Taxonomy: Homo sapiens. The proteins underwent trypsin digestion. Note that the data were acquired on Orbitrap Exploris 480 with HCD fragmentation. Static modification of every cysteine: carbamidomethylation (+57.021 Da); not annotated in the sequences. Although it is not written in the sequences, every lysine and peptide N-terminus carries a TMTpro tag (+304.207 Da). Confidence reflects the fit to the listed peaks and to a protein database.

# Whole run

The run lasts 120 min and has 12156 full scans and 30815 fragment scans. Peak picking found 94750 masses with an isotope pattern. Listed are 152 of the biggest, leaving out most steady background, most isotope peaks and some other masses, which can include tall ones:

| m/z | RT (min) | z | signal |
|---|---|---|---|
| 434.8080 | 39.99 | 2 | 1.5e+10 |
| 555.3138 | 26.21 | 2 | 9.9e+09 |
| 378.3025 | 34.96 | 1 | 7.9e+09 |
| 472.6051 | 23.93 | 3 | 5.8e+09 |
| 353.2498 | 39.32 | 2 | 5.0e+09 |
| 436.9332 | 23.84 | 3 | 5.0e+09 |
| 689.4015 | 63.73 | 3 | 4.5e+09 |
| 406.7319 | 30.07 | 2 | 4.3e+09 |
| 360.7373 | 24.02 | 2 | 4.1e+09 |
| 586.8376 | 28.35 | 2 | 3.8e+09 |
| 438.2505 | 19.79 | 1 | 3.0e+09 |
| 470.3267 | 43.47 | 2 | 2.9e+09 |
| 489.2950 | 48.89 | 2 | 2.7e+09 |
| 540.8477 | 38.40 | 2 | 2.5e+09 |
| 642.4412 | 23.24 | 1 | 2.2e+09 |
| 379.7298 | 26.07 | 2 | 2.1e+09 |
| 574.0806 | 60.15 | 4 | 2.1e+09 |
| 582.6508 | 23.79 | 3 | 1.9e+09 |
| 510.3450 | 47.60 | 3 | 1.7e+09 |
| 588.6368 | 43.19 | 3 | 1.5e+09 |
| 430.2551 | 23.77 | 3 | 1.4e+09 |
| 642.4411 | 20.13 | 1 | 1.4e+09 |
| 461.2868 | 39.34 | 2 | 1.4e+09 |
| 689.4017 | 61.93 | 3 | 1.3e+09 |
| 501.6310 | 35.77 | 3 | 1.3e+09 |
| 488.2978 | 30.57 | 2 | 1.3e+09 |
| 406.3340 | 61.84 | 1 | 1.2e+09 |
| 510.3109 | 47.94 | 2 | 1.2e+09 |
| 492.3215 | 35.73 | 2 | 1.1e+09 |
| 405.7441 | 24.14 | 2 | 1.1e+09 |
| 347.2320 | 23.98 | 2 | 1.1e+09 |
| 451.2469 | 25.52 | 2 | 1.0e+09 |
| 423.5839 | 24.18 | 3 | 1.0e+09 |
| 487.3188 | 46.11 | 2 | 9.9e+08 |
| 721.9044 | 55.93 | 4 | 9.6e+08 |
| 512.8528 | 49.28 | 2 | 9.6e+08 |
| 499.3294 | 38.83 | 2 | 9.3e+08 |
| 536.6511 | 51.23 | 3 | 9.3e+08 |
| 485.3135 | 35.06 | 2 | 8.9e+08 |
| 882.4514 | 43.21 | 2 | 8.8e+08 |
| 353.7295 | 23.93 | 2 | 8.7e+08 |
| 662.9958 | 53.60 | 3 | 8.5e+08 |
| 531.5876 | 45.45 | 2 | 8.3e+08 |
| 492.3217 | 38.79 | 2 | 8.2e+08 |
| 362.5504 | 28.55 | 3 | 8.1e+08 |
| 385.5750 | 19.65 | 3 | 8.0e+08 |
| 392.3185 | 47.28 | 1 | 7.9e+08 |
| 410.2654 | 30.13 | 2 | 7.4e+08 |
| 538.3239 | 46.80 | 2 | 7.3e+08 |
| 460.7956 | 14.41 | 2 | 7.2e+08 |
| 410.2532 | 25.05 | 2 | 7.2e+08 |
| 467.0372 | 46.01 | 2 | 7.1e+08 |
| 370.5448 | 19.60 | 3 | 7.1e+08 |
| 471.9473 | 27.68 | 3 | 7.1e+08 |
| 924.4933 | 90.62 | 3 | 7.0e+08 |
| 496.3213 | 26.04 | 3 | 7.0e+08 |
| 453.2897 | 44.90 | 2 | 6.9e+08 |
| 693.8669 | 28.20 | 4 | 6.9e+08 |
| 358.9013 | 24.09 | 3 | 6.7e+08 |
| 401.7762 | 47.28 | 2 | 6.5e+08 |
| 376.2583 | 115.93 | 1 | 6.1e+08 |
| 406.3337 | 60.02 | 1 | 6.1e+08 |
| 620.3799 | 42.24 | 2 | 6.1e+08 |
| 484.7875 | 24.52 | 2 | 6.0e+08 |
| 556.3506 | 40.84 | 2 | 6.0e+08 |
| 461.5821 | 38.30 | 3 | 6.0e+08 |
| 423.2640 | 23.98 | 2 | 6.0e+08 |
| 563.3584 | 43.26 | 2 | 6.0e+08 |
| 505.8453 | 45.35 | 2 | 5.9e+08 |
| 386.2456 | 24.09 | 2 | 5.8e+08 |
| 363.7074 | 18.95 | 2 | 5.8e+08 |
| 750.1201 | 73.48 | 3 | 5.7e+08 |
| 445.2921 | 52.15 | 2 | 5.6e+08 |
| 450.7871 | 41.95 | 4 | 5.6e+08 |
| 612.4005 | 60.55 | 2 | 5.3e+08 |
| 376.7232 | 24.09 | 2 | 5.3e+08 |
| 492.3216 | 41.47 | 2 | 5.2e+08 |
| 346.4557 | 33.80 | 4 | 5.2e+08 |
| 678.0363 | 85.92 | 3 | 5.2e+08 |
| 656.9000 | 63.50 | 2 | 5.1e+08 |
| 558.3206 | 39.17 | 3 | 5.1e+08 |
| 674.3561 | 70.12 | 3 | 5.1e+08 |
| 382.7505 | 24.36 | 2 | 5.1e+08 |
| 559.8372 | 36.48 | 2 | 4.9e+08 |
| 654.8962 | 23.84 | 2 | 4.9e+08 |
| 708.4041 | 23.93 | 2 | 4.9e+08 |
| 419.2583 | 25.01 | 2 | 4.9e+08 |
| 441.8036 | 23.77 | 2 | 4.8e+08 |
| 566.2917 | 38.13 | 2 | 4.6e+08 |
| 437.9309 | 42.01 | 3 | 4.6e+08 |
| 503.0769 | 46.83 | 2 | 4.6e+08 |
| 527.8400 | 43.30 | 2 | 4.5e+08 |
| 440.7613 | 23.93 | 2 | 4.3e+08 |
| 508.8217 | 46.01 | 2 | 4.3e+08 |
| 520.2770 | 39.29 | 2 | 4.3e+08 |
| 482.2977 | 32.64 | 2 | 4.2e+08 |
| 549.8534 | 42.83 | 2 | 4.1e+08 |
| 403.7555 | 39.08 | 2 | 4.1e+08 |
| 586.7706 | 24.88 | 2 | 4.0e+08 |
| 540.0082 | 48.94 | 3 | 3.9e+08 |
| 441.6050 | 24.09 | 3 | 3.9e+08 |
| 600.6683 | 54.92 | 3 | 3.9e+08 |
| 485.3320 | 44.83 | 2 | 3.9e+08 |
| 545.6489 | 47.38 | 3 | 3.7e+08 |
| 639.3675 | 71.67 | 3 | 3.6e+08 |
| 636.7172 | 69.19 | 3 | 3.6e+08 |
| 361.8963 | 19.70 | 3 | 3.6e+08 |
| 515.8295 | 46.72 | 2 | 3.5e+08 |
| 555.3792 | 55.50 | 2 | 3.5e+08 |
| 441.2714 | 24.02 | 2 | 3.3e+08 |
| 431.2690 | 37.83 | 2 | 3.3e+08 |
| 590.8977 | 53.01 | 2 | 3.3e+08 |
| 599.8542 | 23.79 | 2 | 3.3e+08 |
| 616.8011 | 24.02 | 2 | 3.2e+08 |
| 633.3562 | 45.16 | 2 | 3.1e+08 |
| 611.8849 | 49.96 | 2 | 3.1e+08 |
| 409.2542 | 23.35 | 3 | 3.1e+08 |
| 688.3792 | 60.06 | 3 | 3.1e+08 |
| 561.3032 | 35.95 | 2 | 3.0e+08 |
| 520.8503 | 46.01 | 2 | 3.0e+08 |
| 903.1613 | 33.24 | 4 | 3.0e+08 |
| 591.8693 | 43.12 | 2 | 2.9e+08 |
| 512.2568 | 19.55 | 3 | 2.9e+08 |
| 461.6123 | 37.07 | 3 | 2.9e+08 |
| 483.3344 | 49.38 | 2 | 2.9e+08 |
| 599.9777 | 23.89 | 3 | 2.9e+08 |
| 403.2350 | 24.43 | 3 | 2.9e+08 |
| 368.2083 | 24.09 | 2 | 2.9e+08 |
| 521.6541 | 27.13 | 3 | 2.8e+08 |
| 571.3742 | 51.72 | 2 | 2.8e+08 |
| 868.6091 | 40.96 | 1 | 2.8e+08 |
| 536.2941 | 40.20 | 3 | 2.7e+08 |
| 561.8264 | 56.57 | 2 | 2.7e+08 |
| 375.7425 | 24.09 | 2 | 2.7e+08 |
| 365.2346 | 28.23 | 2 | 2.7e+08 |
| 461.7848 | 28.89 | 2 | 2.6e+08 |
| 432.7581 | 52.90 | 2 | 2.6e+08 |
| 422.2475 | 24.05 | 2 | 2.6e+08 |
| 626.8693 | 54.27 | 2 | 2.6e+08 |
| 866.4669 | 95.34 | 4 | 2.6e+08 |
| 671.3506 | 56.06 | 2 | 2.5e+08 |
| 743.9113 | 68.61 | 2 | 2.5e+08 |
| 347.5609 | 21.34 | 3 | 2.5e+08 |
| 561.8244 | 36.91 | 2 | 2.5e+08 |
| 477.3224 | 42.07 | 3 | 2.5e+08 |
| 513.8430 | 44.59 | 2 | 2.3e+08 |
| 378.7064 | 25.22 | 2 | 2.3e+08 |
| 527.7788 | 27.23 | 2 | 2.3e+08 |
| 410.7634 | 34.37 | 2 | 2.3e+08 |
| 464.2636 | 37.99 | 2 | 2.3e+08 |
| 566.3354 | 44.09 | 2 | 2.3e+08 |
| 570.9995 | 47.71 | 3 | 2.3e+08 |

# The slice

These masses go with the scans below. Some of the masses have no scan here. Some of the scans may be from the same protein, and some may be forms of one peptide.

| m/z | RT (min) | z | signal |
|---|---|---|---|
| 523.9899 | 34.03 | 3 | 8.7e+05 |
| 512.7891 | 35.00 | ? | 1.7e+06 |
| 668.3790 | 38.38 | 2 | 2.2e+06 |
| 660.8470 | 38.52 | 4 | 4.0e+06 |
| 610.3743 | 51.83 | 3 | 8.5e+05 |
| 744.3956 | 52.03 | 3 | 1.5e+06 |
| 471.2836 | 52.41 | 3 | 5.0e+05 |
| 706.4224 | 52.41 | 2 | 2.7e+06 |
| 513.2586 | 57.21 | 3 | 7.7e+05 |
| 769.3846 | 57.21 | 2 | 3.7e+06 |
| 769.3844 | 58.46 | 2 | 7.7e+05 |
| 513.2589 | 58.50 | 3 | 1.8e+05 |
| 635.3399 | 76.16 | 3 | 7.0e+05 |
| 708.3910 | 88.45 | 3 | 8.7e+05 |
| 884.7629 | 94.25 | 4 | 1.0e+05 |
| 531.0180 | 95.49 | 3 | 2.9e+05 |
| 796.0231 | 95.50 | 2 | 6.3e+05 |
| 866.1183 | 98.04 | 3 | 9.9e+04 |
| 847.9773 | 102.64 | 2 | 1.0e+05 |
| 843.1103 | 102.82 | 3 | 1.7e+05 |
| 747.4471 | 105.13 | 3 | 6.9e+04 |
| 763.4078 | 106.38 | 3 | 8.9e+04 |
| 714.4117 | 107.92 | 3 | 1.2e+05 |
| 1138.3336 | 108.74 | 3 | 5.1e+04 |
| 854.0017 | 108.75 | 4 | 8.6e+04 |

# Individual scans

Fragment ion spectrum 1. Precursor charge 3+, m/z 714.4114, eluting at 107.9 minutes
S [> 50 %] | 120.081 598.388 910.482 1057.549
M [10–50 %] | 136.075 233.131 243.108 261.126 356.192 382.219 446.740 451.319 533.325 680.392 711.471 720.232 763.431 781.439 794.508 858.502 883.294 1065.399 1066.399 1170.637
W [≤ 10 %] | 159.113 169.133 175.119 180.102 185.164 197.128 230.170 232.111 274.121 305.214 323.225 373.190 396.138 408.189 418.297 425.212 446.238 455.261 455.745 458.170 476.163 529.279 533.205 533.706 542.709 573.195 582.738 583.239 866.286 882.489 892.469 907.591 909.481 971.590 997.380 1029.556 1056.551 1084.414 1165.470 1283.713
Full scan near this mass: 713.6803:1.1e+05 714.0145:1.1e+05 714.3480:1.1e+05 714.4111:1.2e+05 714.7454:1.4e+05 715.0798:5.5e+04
Match: LDFTEFLLM(ox)IFK (confidence 0.99)
Source protein: Filaggrin-2 (FLG2, Q5D862), a common contaminant
Peaks accounted for:
ion	m/z
imm. F	120.081
int(LM(ox)-CO)	233.131
int(LM(ox))	261.126
whole tag	305.214
b1+	418.297
y1+	451.319
b2+	533.325
y2+	598.388
b3+	680.392
y3+	711.471
b4-H2O+	763.431
b4+	781.439
y4-CH4SO+	794.508
y4+	858.502
a5+	882.489
b5-H2O+	892.469
y5-CH4SO+	907.591
b5+	910.482
y5+	971.590
a6+	1029.556
b6+	1057.549
b7+	1170.637
b8+	1283.713

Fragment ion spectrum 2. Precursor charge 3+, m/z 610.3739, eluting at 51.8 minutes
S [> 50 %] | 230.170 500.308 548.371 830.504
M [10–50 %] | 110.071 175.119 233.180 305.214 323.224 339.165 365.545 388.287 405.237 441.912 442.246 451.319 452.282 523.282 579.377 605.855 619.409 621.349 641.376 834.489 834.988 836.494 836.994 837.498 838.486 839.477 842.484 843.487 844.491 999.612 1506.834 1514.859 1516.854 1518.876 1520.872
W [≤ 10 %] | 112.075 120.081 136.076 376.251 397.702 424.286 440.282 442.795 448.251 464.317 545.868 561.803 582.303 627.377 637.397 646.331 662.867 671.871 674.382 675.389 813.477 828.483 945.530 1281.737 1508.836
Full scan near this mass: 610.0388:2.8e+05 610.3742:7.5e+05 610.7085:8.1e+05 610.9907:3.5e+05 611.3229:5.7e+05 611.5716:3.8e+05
Match: FKDPNAPK (confidence 0.99)
Source protein: High mobility group protein B1 (HMGB1, P09429) (or a close relative)
Peaks accounted for:
ion	m/z
imm. F	120.081
whole tag	305.214
a1+	424.286
b2++	442.795
y1+	451.319
b1+	452.282
b3++	500.308
y2+	548.371
b5++	605.855
y3+	619.409
b6++	641.376
y5-NH3+	813.477
y5+	830.504
y6+	945.530
b3+	999.612
b6+	1281.737

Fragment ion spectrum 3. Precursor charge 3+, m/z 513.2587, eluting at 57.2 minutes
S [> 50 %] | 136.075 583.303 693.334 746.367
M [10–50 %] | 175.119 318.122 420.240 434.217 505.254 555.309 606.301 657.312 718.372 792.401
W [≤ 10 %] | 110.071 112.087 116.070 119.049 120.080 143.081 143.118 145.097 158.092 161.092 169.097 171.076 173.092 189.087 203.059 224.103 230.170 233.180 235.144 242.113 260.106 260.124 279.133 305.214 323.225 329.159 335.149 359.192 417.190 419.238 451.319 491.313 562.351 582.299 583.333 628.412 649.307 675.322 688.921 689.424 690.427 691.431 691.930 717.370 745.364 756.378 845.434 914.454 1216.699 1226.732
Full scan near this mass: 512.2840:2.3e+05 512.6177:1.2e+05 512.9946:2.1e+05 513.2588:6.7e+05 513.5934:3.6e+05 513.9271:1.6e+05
Match: DYYVSTAVCR (confidence 0.99)
Source protein: Secreted phosphoprotein 24 (SPP2, Q13103)
Peaks accounted for:
ion	m/z
imm. R-NH3	112.087
imm. Y	136.075
int(TA-CO)	145.097
y1-NH3+	158.092
int(ST-CO)	161.092
int(ST-H2O)	171.076
int(TA)	173.092
y1+	175.119
int(ST)	189.087
int(STA-H2O)	242.113
int(VC)	260.106
int(STA)	260.124
whole tag	305.214
y2-NH3+	318.122
y2+	335.149
int(VSTA)	359.192
y3-NH3+	417.190
b1+	420.240
y3+	434.217
y4+	505.254
a2+	555.309
b2+	583.303
y5+	606.301
y6-H2O+	675.322
y6+	693.334
a3+	718.372
b3+	746.367
y7+	792.401
b4+	845.434
b5-H2O+	914.454

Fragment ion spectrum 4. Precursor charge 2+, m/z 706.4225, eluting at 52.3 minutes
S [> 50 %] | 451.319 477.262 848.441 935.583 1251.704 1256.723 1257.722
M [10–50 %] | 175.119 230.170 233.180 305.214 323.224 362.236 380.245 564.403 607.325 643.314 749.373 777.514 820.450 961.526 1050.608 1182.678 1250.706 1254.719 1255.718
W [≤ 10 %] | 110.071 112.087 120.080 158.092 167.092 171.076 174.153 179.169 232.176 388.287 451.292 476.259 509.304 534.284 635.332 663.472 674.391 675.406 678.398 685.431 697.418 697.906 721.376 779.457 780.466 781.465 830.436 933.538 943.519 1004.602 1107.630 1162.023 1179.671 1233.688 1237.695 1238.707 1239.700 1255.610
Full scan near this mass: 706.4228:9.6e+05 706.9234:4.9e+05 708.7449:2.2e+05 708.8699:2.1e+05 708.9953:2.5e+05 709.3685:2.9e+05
Match: GN(deam)GTNVIK (confidence 0.99)
Source protein: Mitochondrial adenyl nucleotide antiporter SLC25A24 (SLC25A24, Q6NUK1)
Peaks accounted for:
ion	m/z
whole tag	305.214
b1+	362.236
y1+	451.319
b2+	477.262
b3+	534.284
y2+	564.403
b4+	635.332
y3+	663.472
p-H2O++	697.418
p-NH3++	697.906
a5+	721.376
b5+	749.373
y4+	777.514
a6+	820.450
b6-H2O+	830.436
b6+	848.441
y6+	935.583
b7-H2O+	943.519
b7+	961.526
y7+	1050.608

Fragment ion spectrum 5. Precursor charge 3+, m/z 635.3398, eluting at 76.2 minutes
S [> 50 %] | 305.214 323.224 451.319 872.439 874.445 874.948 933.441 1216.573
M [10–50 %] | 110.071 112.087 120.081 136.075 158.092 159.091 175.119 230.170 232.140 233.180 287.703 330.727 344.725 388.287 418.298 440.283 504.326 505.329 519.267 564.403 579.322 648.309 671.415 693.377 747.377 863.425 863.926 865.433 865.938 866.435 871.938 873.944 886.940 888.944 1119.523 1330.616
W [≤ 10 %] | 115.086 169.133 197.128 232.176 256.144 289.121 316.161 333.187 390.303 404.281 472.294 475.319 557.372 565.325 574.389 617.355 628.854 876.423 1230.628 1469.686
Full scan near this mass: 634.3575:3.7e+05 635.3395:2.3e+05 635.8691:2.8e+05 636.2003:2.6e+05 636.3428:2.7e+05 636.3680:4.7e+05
Match: IRNPWGEVEWTGR (confidence 0.99)
Source protein: Calpain-2 catalytic subunit (CAPN2, P17655)
Peaks accounted for:
ion	m/z
imm. R-NH3	112.087
y1-NH3+	158.092
imm. W	159.091
y1+	175.119
y2+	232.140
b2++	287.703
whole tag	305.214
y3-NH3+	316.161
y3+	333.187
b3++	344.725
a1+	390.303
b1+	418.298
y4+	519.267
b2-NH3+	557.372
b7++	579.322
b8++	628.854
y5+	648.309
b3-NH3+	671.415
b9++	693.377
y6+	747.377
y7+	876.423
y8+	933.441
y9+	1119.523
y10+	1216.573
y11+	1330.616
y12-NH3+	1469.686

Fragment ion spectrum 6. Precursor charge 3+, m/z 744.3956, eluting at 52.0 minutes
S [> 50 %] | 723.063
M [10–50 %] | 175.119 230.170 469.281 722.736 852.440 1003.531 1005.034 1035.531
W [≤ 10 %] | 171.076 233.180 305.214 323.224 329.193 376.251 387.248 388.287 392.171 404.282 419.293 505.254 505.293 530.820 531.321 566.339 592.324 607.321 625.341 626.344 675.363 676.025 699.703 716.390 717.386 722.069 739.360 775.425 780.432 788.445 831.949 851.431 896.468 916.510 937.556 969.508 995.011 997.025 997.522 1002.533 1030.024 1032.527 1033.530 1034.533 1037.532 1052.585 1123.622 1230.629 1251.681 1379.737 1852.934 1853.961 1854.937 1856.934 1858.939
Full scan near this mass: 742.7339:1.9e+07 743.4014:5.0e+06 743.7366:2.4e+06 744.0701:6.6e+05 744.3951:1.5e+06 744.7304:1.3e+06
Match: AESM(ox)LQQADKLGCR (confidence 0.99)
Source protein: Plastin-3 (PLS3, P13797)
Peaks accounted for:
ion	m/z
y1+	175.119
whole tag	305.214
b1+	376.251
y3+	392.171
y5++	469.281
y4+	505.254
b2+	505.293
b3+	592.324
y8++	626.344
b4-CH4SO+	675.363
p-CH4SO+++	723.063
b4+	739.360
b5-CH4SO+	788.445
b5+	852.440
b6-CH4SO+	916.510
y5+	937.556
y6+	1052.585
y7+	1123.622
b9-CH4SO+	1230.629
y8+	1251.681
y9+	1379.737

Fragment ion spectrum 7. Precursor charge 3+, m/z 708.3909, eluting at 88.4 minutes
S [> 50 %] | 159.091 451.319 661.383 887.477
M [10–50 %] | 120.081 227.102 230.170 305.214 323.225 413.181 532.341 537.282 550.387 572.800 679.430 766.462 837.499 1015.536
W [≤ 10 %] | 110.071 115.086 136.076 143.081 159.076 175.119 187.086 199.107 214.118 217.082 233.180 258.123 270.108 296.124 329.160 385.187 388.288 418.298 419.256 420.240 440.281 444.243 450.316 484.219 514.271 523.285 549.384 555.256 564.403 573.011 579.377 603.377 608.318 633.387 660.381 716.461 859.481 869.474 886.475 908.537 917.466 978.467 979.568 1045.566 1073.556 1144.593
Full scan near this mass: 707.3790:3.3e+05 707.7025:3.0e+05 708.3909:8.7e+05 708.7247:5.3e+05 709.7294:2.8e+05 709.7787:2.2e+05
Match: NLEPEWAAAASEVK (confidence 0.99)
Source protein: Protein disulfide-isomerase A6 (PDIA6, Q15084)
Peaks accounted for:
ion	m/z
int(AA-CO)	115.086
int(AA)	143.081
int(AS)	159.076
imm. W	159.091
int(EP-CO)	199.107
int(AAA)	214.118
int(SE)	217.082
int(EP)	227.102
int(WA)	258.123
whole tag	305.214
int(WAA)	329.160
int(PEW)	413.181
b1+	419.256
y1+	451.319
int(PEWA)	484.219
b2+	532.341
y2+	550.387
int(PEWAA)	555.256
a3+	633.387
b3+	661.383
y3+	679.430
y4+	766.462
y5+	837.499
a5+	859.481
b5-H2O+	869.474
b5+	887.477
y6+	908.537
y7+	979.568
a6+	1045.566
b6+	1073.556
b7+	1144.593

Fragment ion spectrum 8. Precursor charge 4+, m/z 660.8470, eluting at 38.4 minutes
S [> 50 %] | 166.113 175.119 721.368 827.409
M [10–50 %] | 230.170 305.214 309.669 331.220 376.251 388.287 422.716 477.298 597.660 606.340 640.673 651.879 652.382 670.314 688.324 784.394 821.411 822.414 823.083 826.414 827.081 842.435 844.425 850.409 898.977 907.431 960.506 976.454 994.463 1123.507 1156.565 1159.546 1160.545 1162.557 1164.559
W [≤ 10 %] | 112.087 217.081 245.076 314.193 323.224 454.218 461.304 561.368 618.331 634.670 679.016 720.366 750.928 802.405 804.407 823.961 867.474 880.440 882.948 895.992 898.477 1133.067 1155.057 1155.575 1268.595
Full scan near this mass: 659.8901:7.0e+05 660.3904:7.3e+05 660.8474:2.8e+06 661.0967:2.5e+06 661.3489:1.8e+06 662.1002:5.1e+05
Match: ATEDEGSEQKIPEATN(deam)RR (confidence 0.99)
Source protein: Antithrombin-III (SERPINC1, P01008)
Peaks accounted for:
ion	m/z
imm. R-NH3	112.087
y2++	166.113
y1+	175.119
int(SE)	217.081
int(ED)	245.076
whole tag	305.214
y5++	309.669
y2-NH3+	314.193
y2+	331.220
b1+	376.251
y7++	422.716
b2+	477.298
int(QK)	561.368
y13+++	597.660
b3+	606.340
y5+	618.331
y14+++	640.673
int(PEATN(deam)R)	670.314
y15+++	679.016
b4+	721.368
y10-NH3++	750.928
a5+	822.414
y11++	823.961
y7-H2O+	826.414
b10++	842.435
y7+	844.425
b5+	850.409
y12++	867.474
y13++	895.992
b11++	898.977
b6+	907.431
y14++	960.506
b7-H2O+	976.454
b7+	994.463
b8+	1123.507
y17++	1133.067
b16++	1155.575

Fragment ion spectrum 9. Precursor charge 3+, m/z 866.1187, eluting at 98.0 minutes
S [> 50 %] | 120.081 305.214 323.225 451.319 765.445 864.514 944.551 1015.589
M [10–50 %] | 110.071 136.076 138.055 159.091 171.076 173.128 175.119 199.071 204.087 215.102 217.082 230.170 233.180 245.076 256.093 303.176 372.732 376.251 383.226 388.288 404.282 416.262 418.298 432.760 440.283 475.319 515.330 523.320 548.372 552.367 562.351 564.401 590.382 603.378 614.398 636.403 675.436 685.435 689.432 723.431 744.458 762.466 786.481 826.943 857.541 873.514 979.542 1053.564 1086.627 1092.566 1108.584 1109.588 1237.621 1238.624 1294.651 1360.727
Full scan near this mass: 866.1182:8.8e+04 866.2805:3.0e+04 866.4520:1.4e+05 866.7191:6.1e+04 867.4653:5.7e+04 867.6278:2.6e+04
Match: AFLEVN(deam)EEGSEAAASTAVVIAGR (confidence 0.99)
Source protein: Antithrombin-III (SERPINC1, P01008)
Peaks accounted for:
ion	m/z
imm. F	120.081
y1+	175.119
int(SE-H2O)	199.071
int(VN(deam))	215.102
int(SE)	217.082
int(N(deam)E)	245.076
y3+	303.176
whole tag	305.214
b1+	376.251
y4+	416.262
y5+	515.330
b2+	523.320
y6+	614.398
b3+	636.403
y7+	685.435
b4+	765.445
y8+	786.481
b5+	864.514
y9+	873.514
y10+	944.551
b6+	979.542
y11+	1015.589
y12+	1086.627
b7+	1108.584
b7+ 13C	1109.588
b8+	1237.621
b8+ 13C	1238.624
b9+	1294.651

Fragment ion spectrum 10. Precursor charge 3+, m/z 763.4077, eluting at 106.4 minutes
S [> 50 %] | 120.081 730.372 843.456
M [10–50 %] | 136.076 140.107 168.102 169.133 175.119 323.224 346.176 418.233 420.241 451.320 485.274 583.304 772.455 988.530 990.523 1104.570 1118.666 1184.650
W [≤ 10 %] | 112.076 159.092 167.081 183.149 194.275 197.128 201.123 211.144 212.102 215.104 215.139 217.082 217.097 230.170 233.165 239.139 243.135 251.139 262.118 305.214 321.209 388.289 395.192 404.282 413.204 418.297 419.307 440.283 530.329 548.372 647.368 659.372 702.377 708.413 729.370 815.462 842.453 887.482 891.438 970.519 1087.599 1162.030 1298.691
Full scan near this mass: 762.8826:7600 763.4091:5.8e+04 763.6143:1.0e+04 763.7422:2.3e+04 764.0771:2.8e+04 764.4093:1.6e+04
Match: DYFLFNPVTDIEEIIR (confidence 0.99)
Source protein: Mitochondrial adenyl nucleotide antiporter SLC25A24 (SLC25A24, Q6NUK1)
Peaks accounted for:
ion	m/z
imm. F	120.081
imm. Y	136.076
int(PV-CO)	169.133
y1+	175.119
int(PV)	197.128
int(VT)	201.123
int(NP)	212.102
int(IE-CO)	215.139
int(TD)	217.082
int(IE)	243.135
int(FN)	262.118
whole tag	305.214
int(PVTD)	413.204
b1+	420.241
y4+	530.329
b2+	583.304
y5+	659.372
a3+	702.377
b3+	730.372
y6+	772.455
a4+	815.462
b4+	843.456
y7+	887.482
y8-H2O+	970.519
y8+	988.530
b5+	990.523
y9+	1087.599
b6+	1104.570
y10+	1184.650
y11+	1298.691

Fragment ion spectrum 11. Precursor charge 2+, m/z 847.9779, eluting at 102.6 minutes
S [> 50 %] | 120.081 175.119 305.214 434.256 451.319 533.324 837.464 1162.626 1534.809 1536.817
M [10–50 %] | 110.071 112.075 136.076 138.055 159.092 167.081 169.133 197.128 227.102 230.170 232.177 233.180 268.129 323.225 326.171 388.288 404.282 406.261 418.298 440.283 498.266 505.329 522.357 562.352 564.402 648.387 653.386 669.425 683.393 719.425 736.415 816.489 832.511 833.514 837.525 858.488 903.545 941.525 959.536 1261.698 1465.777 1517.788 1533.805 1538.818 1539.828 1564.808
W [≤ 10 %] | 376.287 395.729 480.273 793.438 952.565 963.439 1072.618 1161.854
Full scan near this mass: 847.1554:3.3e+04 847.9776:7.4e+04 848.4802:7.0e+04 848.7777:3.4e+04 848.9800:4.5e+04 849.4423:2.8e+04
Match: EVPLN(deam)TIIFMGR (confidence 0.98)
Source protein: Antithrombin-III (SERPINC1, P01008)
Peaks accounted for:
ion	m/z
imm. F	120.081
y1+	175.119
whole tag	305.214
int(PLN(deam))	326.171
a1+	406.261
b1+	434.256
a2+	505.329
b2+	533.324
int(PLN(deam)TII)	653.386
y6+	736.415
y7+	837.464
b5+	858.488
b6-H2O+	941.525
b6+	959.536
b7+	1072.618
y10+	1162.626
y11+	1261.698

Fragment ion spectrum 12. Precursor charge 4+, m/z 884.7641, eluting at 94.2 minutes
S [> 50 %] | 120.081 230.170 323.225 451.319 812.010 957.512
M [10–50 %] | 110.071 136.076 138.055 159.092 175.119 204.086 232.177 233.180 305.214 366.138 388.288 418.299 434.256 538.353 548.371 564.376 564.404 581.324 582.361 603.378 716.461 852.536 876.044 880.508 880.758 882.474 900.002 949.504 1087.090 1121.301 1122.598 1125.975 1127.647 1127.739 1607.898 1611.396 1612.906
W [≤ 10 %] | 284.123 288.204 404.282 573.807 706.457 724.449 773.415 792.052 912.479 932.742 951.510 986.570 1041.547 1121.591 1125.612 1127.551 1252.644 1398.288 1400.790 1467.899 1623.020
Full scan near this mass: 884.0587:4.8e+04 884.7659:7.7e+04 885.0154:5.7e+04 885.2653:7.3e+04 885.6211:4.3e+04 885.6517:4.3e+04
Match: EFPGFLENQKDPLAVDKIMK (confidence 0.90)
Source protein: Protein S100-A10 (S100A10, P60903)
Peaks accounted for:
ion	m/z
imm. F	120.081
whole tag	305.214
b1+	434.256
y1+	451.319
y4++	564.376
b2+	581.324
y2+	582.361
y9++	812.010
p-NH3++++	880.508
p-NH3++++ 13C	880.758
b5+	882.474
b10++	900.002
b11++	957.512
y4+	1127.739
y9+	1623.020

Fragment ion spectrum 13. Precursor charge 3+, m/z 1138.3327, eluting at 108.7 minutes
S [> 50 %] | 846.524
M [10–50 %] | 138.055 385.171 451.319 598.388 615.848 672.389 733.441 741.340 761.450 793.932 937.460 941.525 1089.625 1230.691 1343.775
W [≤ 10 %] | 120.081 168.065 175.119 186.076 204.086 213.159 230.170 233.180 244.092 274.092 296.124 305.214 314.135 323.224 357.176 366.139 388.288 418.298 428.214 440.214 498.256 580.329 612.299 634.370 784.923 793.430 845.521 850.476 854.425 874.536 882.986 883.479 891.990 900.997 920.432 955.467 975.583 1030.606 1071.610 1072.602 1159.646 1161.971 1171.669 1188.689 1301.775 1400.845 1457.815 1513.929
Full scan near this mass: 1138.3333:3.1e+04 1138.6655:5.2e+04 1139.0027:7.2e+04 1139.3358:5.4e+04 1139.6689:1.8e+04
Match: ITDVIPSEAINELTVLVLVNTIYFK (confidence 0.99)
Source protein: Antithrombin-III (SERPINC1, P01008)
Peaks accounted for:
ion	m/z
imm. F	120.081
int(VI)	213.159
int(NE)	244.092
int(PSE-H2O)	296.124
whole tag	305.214
int(PSE)	314.135
int(INE)	357.176
int(PSEA)	385.171
b1+	418.298
int(EAIN)	428.214
y1+	451.319
int(PSEAI)	498.256
y2+	598.388
int(PSEAIN)	612.299
b3+	634.370
b4+	733.441
y3+	761.450
b5+	846.524
y4+	874.536
y5+	975.583
b7+	1030.606
y6-H2O+	1071.610
y6-NH3+	1072.602
y6+	1089.625
b8+	1159.646
y7-NH3+	1171.669
y7+	1188.689
b9+	1230.691
y8+	1301.775
b10+	1343.775
y9+	1400.845
b11+	1457.815
y10+	1513.929

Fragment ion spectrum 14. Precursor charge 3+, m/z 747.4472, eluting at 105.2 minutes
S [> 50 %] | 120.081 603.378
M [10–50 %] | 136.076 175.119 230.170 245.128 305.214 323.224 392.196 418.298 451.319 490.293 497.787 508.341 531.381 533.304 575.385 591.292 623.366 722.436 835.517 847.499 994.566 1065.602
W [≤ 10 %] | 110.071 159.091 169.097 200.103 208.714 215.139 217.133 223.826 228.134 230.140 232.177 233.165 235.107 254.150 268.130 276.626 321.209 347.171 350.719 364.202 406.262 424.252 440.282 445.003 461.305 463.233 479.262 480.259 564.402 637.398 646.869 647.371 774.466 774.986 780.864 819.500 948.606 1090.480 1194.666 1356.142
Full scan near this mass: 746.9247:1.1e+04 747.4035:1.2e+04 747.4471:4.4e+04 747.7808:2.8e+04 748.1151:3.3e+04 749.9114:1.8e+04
Match: QGIPFFAQVLLVDGK (confidence 0.99)
Source protein: Pregnancy zone protein (PZP, P20742)
Peaks accounted for:
ion	m/z
imm. F	120.081
int(AQ)	200.103
int(PF-CO)	217.133
int(QV)	228.134
int(PF)	245.128
whole tag	305.214
int(FAQ)	347.171
int(PFF)	392.196
y1+	451.319
int(PFFA)	463.233
b2+	490.293
y2+	508.341
a3+	575.385
int(PFFAQ)	591.292
b3+	603.378
y3+	623.366
y4+	722.436
a5+	819.500
y5+	835.517
b5+	847.499
y6+	948.606
b6+	994.566
b7+	1065.602

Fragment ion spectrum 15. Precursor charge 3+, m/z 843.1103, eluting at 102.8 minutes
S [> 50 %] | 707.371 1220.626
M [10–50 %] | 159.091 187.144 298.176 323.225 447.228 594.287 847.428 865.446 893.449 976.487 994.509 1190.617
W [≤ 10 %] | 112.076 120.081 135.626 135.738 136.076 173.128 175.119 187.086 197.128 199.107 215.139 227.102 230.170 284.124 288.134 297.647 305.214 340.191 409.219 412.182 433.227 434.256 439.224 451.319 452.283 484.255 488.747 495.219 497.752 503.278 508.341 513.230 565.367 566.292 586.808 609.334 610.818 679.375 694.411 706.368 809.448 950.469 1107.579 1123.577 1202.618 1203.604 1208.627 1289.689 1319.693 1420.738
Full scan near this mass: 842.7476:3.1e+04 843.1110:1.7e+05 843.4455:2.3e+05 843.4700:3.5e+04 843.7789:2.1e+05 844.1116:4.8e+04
Match: ECIWTITVPEGQTVSLSFR (confidence 0.99)
Source protein: Procollagen C-endopeptidase enhancer 1 (PCOLCE, Q15113)
Peaks accounted for:
ion	m/z
imm. F	120.081
imm. W	159.091
y1+	175.119
int(TI-CO)	187.144
int(VP)	197.128
int(PE-CO)	199.107
int(TI)	215.139
int(PE)	227.102
int(PEG)	284.124
int(WT)	288.134
int(TVP)	298.176
whole tag	305.214
y3+	409.219
int(PEGQ)	412.182
b1+	434.256
int(PEGQT)	513.230
a2+	566.292
b2+	594.287
y5+	609.334
y11++	610.818
a3+	679.375
b3+	707.371
y7+	809.448
b4+	893.449
b5-H2O+	976.487
b6+	1107.579
y10+	1123.577
b7-H2O+	1190.617
y11-H2O+	1202.618
y11-NH3+	1203.604
b7+	1208.627
y11+	1220.626
b8-H2O+	1289.689
y12+	1319.693
y13+	1420.738

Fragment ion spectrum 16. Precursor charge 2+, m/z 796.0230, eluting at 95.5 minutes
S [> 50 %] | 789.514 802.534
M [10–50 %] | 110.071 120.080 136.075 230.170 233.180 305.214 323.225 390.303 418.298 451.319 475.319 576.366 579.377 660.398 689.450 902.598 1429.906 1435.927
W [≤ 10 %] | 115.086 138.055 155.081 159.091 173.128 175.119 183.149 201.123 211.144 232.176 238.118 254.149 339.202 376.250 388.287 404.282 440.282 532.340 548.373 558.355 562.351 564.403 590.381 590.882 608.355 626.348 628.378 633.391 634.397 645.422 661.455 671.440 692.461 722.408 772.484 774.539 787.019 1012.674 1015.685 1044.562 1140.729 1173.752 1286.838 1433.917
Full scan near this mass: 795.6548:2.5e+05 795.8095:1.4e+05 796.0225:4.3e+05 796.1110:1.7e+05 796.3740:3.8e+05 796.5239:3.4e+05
Match: LGTLLPLQK (confidence 0.99)
Source protein: Leukocyte cell-derived chemotaxin-2 (LECT2, O14960)
Peaks accounted for:
ion	m/z
int(LP-CO)	183.149
int(LP)	211.144
whole tag	305.214
int(PLQ)	339.202
a1+	390.303
b1+	418.298
y1+	451.319
b2+	475.319
a3+	548.373
b3-H2O+	558.355
y2-NH3+	562.351
b3+	576.366
y2+	579.377
a4+	661.455
b4-H2O+	671.440
b4+	689.450
y3+	692.461
y4-NH3+	772.484
a5+	774.539
p-H2O++	787.019
y4+	789.514
b5+	802.534
y5+	902.598
b7+	1012.674
y6+	1015.685
b8+	1140.729
y8+	1173.752

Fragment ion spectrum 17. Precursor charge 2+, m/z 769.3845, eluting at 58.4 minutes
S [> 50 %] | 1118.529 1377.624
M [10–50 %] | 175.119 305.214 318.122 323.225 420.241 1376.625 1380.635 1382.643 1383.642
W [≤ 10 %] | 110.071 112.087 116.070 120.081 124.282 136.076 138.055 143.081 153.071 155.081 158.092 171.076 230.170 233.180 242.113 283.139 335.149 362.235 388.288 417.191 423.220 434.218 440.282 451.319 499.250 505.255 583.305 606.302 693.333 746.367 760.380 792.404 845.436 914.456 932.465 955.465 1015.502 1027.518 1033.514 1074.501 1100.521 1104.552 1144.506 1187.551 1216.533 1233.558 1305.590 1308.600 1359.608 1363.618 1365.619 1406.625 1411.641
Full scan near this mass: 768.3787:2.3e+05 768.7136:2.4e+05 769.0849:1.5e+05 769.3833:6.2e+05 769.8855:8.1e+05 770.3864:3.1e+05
Same neutral mass as scan 3, at another charge. Shared peaks include scan 3's b4+, y1+, y2+, y3+, y4+, y5+, y6+ and y7+.
Match: DYYVSTAVCR (confidence 0.99)
Source protein: Secreted phosphoprotein 24 (SPP2, Q13103)
Peaks accounted for:
ion	m/z
imm. R-NH3	112.087
imm. Y	136.076
y1-NH3+	158.092
y1+	175.119
whole tag	305.214
y2-NH3+	318.122
y2+	335.149
y3-NH3+	417.191
b1+	420.241
y3+	434.218
y4+	505.255
b2+	583.305
y5+	606.302
y6+	693.333
b3+	746.367
p-H2O++	760.380
y7+	792.404
b4+	845.436
b5-H2O+	914.456
b5+	932.465
y8+	955.465
b6-H2O+	1015.502
b6+	1033.514
y9-H2O+	1100.521
b7+	1104.552
y9+	1118.529

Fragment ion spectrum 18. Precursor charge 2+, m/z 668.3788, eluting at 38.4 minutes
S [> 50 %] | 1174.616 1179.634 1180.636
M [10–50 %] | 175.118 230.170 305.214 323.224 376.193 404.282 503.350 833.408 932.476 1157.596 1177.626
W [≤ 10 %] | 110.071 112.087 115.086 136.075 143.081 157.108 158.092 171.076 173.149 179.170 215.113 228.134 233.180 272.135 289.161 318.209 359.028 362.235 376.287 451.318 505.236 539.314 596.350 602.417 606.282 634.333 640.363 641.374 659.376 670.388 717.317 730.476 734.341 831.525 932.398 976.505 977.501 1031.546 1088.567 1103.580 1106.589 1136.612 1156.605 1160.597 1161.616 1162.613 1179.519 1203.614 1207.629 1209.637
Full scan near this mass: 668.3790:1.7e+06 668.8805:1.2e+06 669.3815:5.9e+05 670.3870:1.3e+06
Match: VVVQTESGGR (confidence 0.99)
Source protein: Pregnancy zone protein (PZP, P20742)
Peaks accounted for:
ion	m/z
imm. R-NH3	112.087
y1-H2O+	157.108
y1-NH3+	158.092
y1+	175.118
y2-NH3+	215.113
y3-NH3+	272.135
y3+	289.161
whole tag	305.214
y4+	376.193
a1+	376.287
b1+	404.282
b2+	503.350
y5+	505.236
b3+	602.417
y6+	606.282
p-H2O++	659.376
y7-NH3+	717.317
b4+	730.476
y7+	734.341
b5+	831.525
y8+	833.408
y9+	932.476

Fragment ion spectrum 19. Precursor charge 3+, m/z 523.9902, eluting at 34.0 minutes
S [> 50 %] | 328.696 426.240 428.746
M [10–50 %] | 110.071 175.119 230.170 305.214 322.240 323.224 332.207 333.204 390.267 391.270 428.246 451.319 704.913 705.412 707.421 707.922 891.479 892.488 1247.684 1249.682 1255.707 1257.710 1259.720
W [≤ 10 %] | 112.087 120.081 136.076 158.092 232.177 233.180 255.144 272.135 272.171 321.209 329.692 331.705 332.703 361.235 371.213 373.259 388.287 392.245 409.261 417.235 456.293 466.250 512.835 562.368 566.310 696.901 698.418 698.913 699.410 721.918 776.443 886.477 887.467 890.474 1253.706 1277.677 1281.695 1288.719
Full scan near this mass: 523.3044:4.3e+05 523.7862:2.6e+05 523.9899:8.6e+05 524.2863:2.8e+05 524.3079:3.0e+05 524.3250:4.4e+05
Match: SSKLVSANR (confidence 0.65)
Source protein: Antithrombin-III (SERPINC1, P01008), if the peptide is right
Peaks accounted for:
ion	m/z
imm. R-NH3	112.087
y1-NH3+	158.092
y1+	175.119
y2-NH3+	272.135
whole tag	305.214
b1+	392.245
b3++	456.293
b4++	512.835
b5++	562.368
b8++	698.418

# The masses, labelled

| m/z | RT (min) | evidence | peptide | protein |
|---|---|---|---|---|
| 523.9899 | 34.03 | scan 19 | SSKLVSANR (uncertain) | SERPINC1, if the peptide is right |
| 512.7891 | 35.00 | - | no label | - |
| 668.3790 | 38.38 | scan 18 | VVVQTESGGR | PZP |
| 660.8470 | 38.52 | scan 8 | ATEDEGSEQKIPEATN(deam)RR | SERPINC1 |
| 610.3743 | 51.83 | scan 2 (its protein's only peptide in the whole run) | FKDPNAPK | HMGB1 (or a close relative) (rests on one peptide) |
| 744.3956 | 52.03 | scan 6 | AESM(ox)LQQADKLGCR | PLS3 |
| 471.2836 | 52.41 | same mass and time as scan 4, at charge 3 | GN(deam)GTNVIK | SLC25A24 |
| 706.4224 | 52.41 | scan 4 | GN(deam)GTNVIK | SLC25A24 |
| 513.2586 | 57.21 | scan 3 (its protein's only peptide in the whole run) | DYYVSTAVCR | SPP2 (rests on one peptide) |
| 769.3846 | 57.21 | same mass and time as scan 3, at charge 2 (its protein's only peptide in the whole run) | DYYVSTAVCR | SPP2 (rests on one peptide) |
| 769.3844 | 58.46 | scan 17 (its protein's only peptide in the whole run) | DYYVSTAVCR | SPP2 (rests on one peptide) |
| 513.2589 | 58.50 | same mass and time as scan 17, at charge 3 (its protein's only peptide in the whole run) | DYYVSTAVCR | SPP2 (rests on one peptide) |
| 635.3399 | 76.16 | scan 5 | IRNPWGEVEWTGR | CAPN2 |
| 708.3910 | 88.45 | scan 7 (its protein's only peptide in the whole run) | NLEPEWAAAASEVK | PDIA6 (rests on one peptide) |
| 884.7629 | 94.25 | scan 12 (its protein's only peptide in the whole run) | EFPGFLENQKDPLAVDKIMK | S100A10 (rests on one peptide) |
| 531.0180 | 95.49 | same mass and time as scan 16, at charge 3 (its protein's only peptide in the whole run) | LGTLLPLQK | LECT2 (rests on one peptide) |
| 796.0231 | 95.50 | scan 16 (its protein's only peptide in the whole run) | LGTLLPLQK | LECT2 (rests on one peptide) |
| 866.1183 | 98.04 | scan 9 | AFLEVN(deam)EEGSEAAASTAVVIAGR | SERPINC1 |
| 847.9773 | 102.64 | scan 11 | EVPLN(deam)TIIFMGR | SERPINC1 |
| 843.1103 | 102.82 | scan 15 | ECIWTITVPEGQTVSLSFR | PCOLCE |
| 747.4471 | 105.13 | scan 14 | QGIPFFAQVLLVDGK | PZP |
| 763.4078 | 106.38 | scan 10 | DYFLFNPVTDIEEIIR | SLC25A24 |
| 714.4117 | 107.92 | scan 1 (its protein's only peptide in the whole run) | LDFTEFLLM(ox)IFK | FLG2, a contaminant (rests on one peptide) |
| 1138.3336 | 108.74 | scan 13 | ITDVIPSEAINELTVLVLVNTIYFK | SERPINC1 |
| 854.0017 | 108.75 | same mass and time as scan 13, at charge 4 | ITDVIPSEAINELTVLVLVNTIYFK | SERPINC1 |

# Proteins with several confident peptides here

- Scans 4 and 10: 2 peptides of Mitochondrial adenyl nucleotide antiporter SLC25A24 (SLC25A24, Q6NUK1). These scans cover residues 149-164 and 253-260 of its 477 residues.
- Scans 8, 9, 11 and 13: 4 peptides of Antithrombin-III (SERPINC1, P01008). These scans cover residues 62-79, 230-254, 403-425 and 446-457 of its 464 residues. Scan 19 may belong here too.
- Scans 14 and 18: 2 peptides of Pregnancy zone protein (PZP, P20742). These scans cover residues 204-213 and 357-371 of its 1482 residues.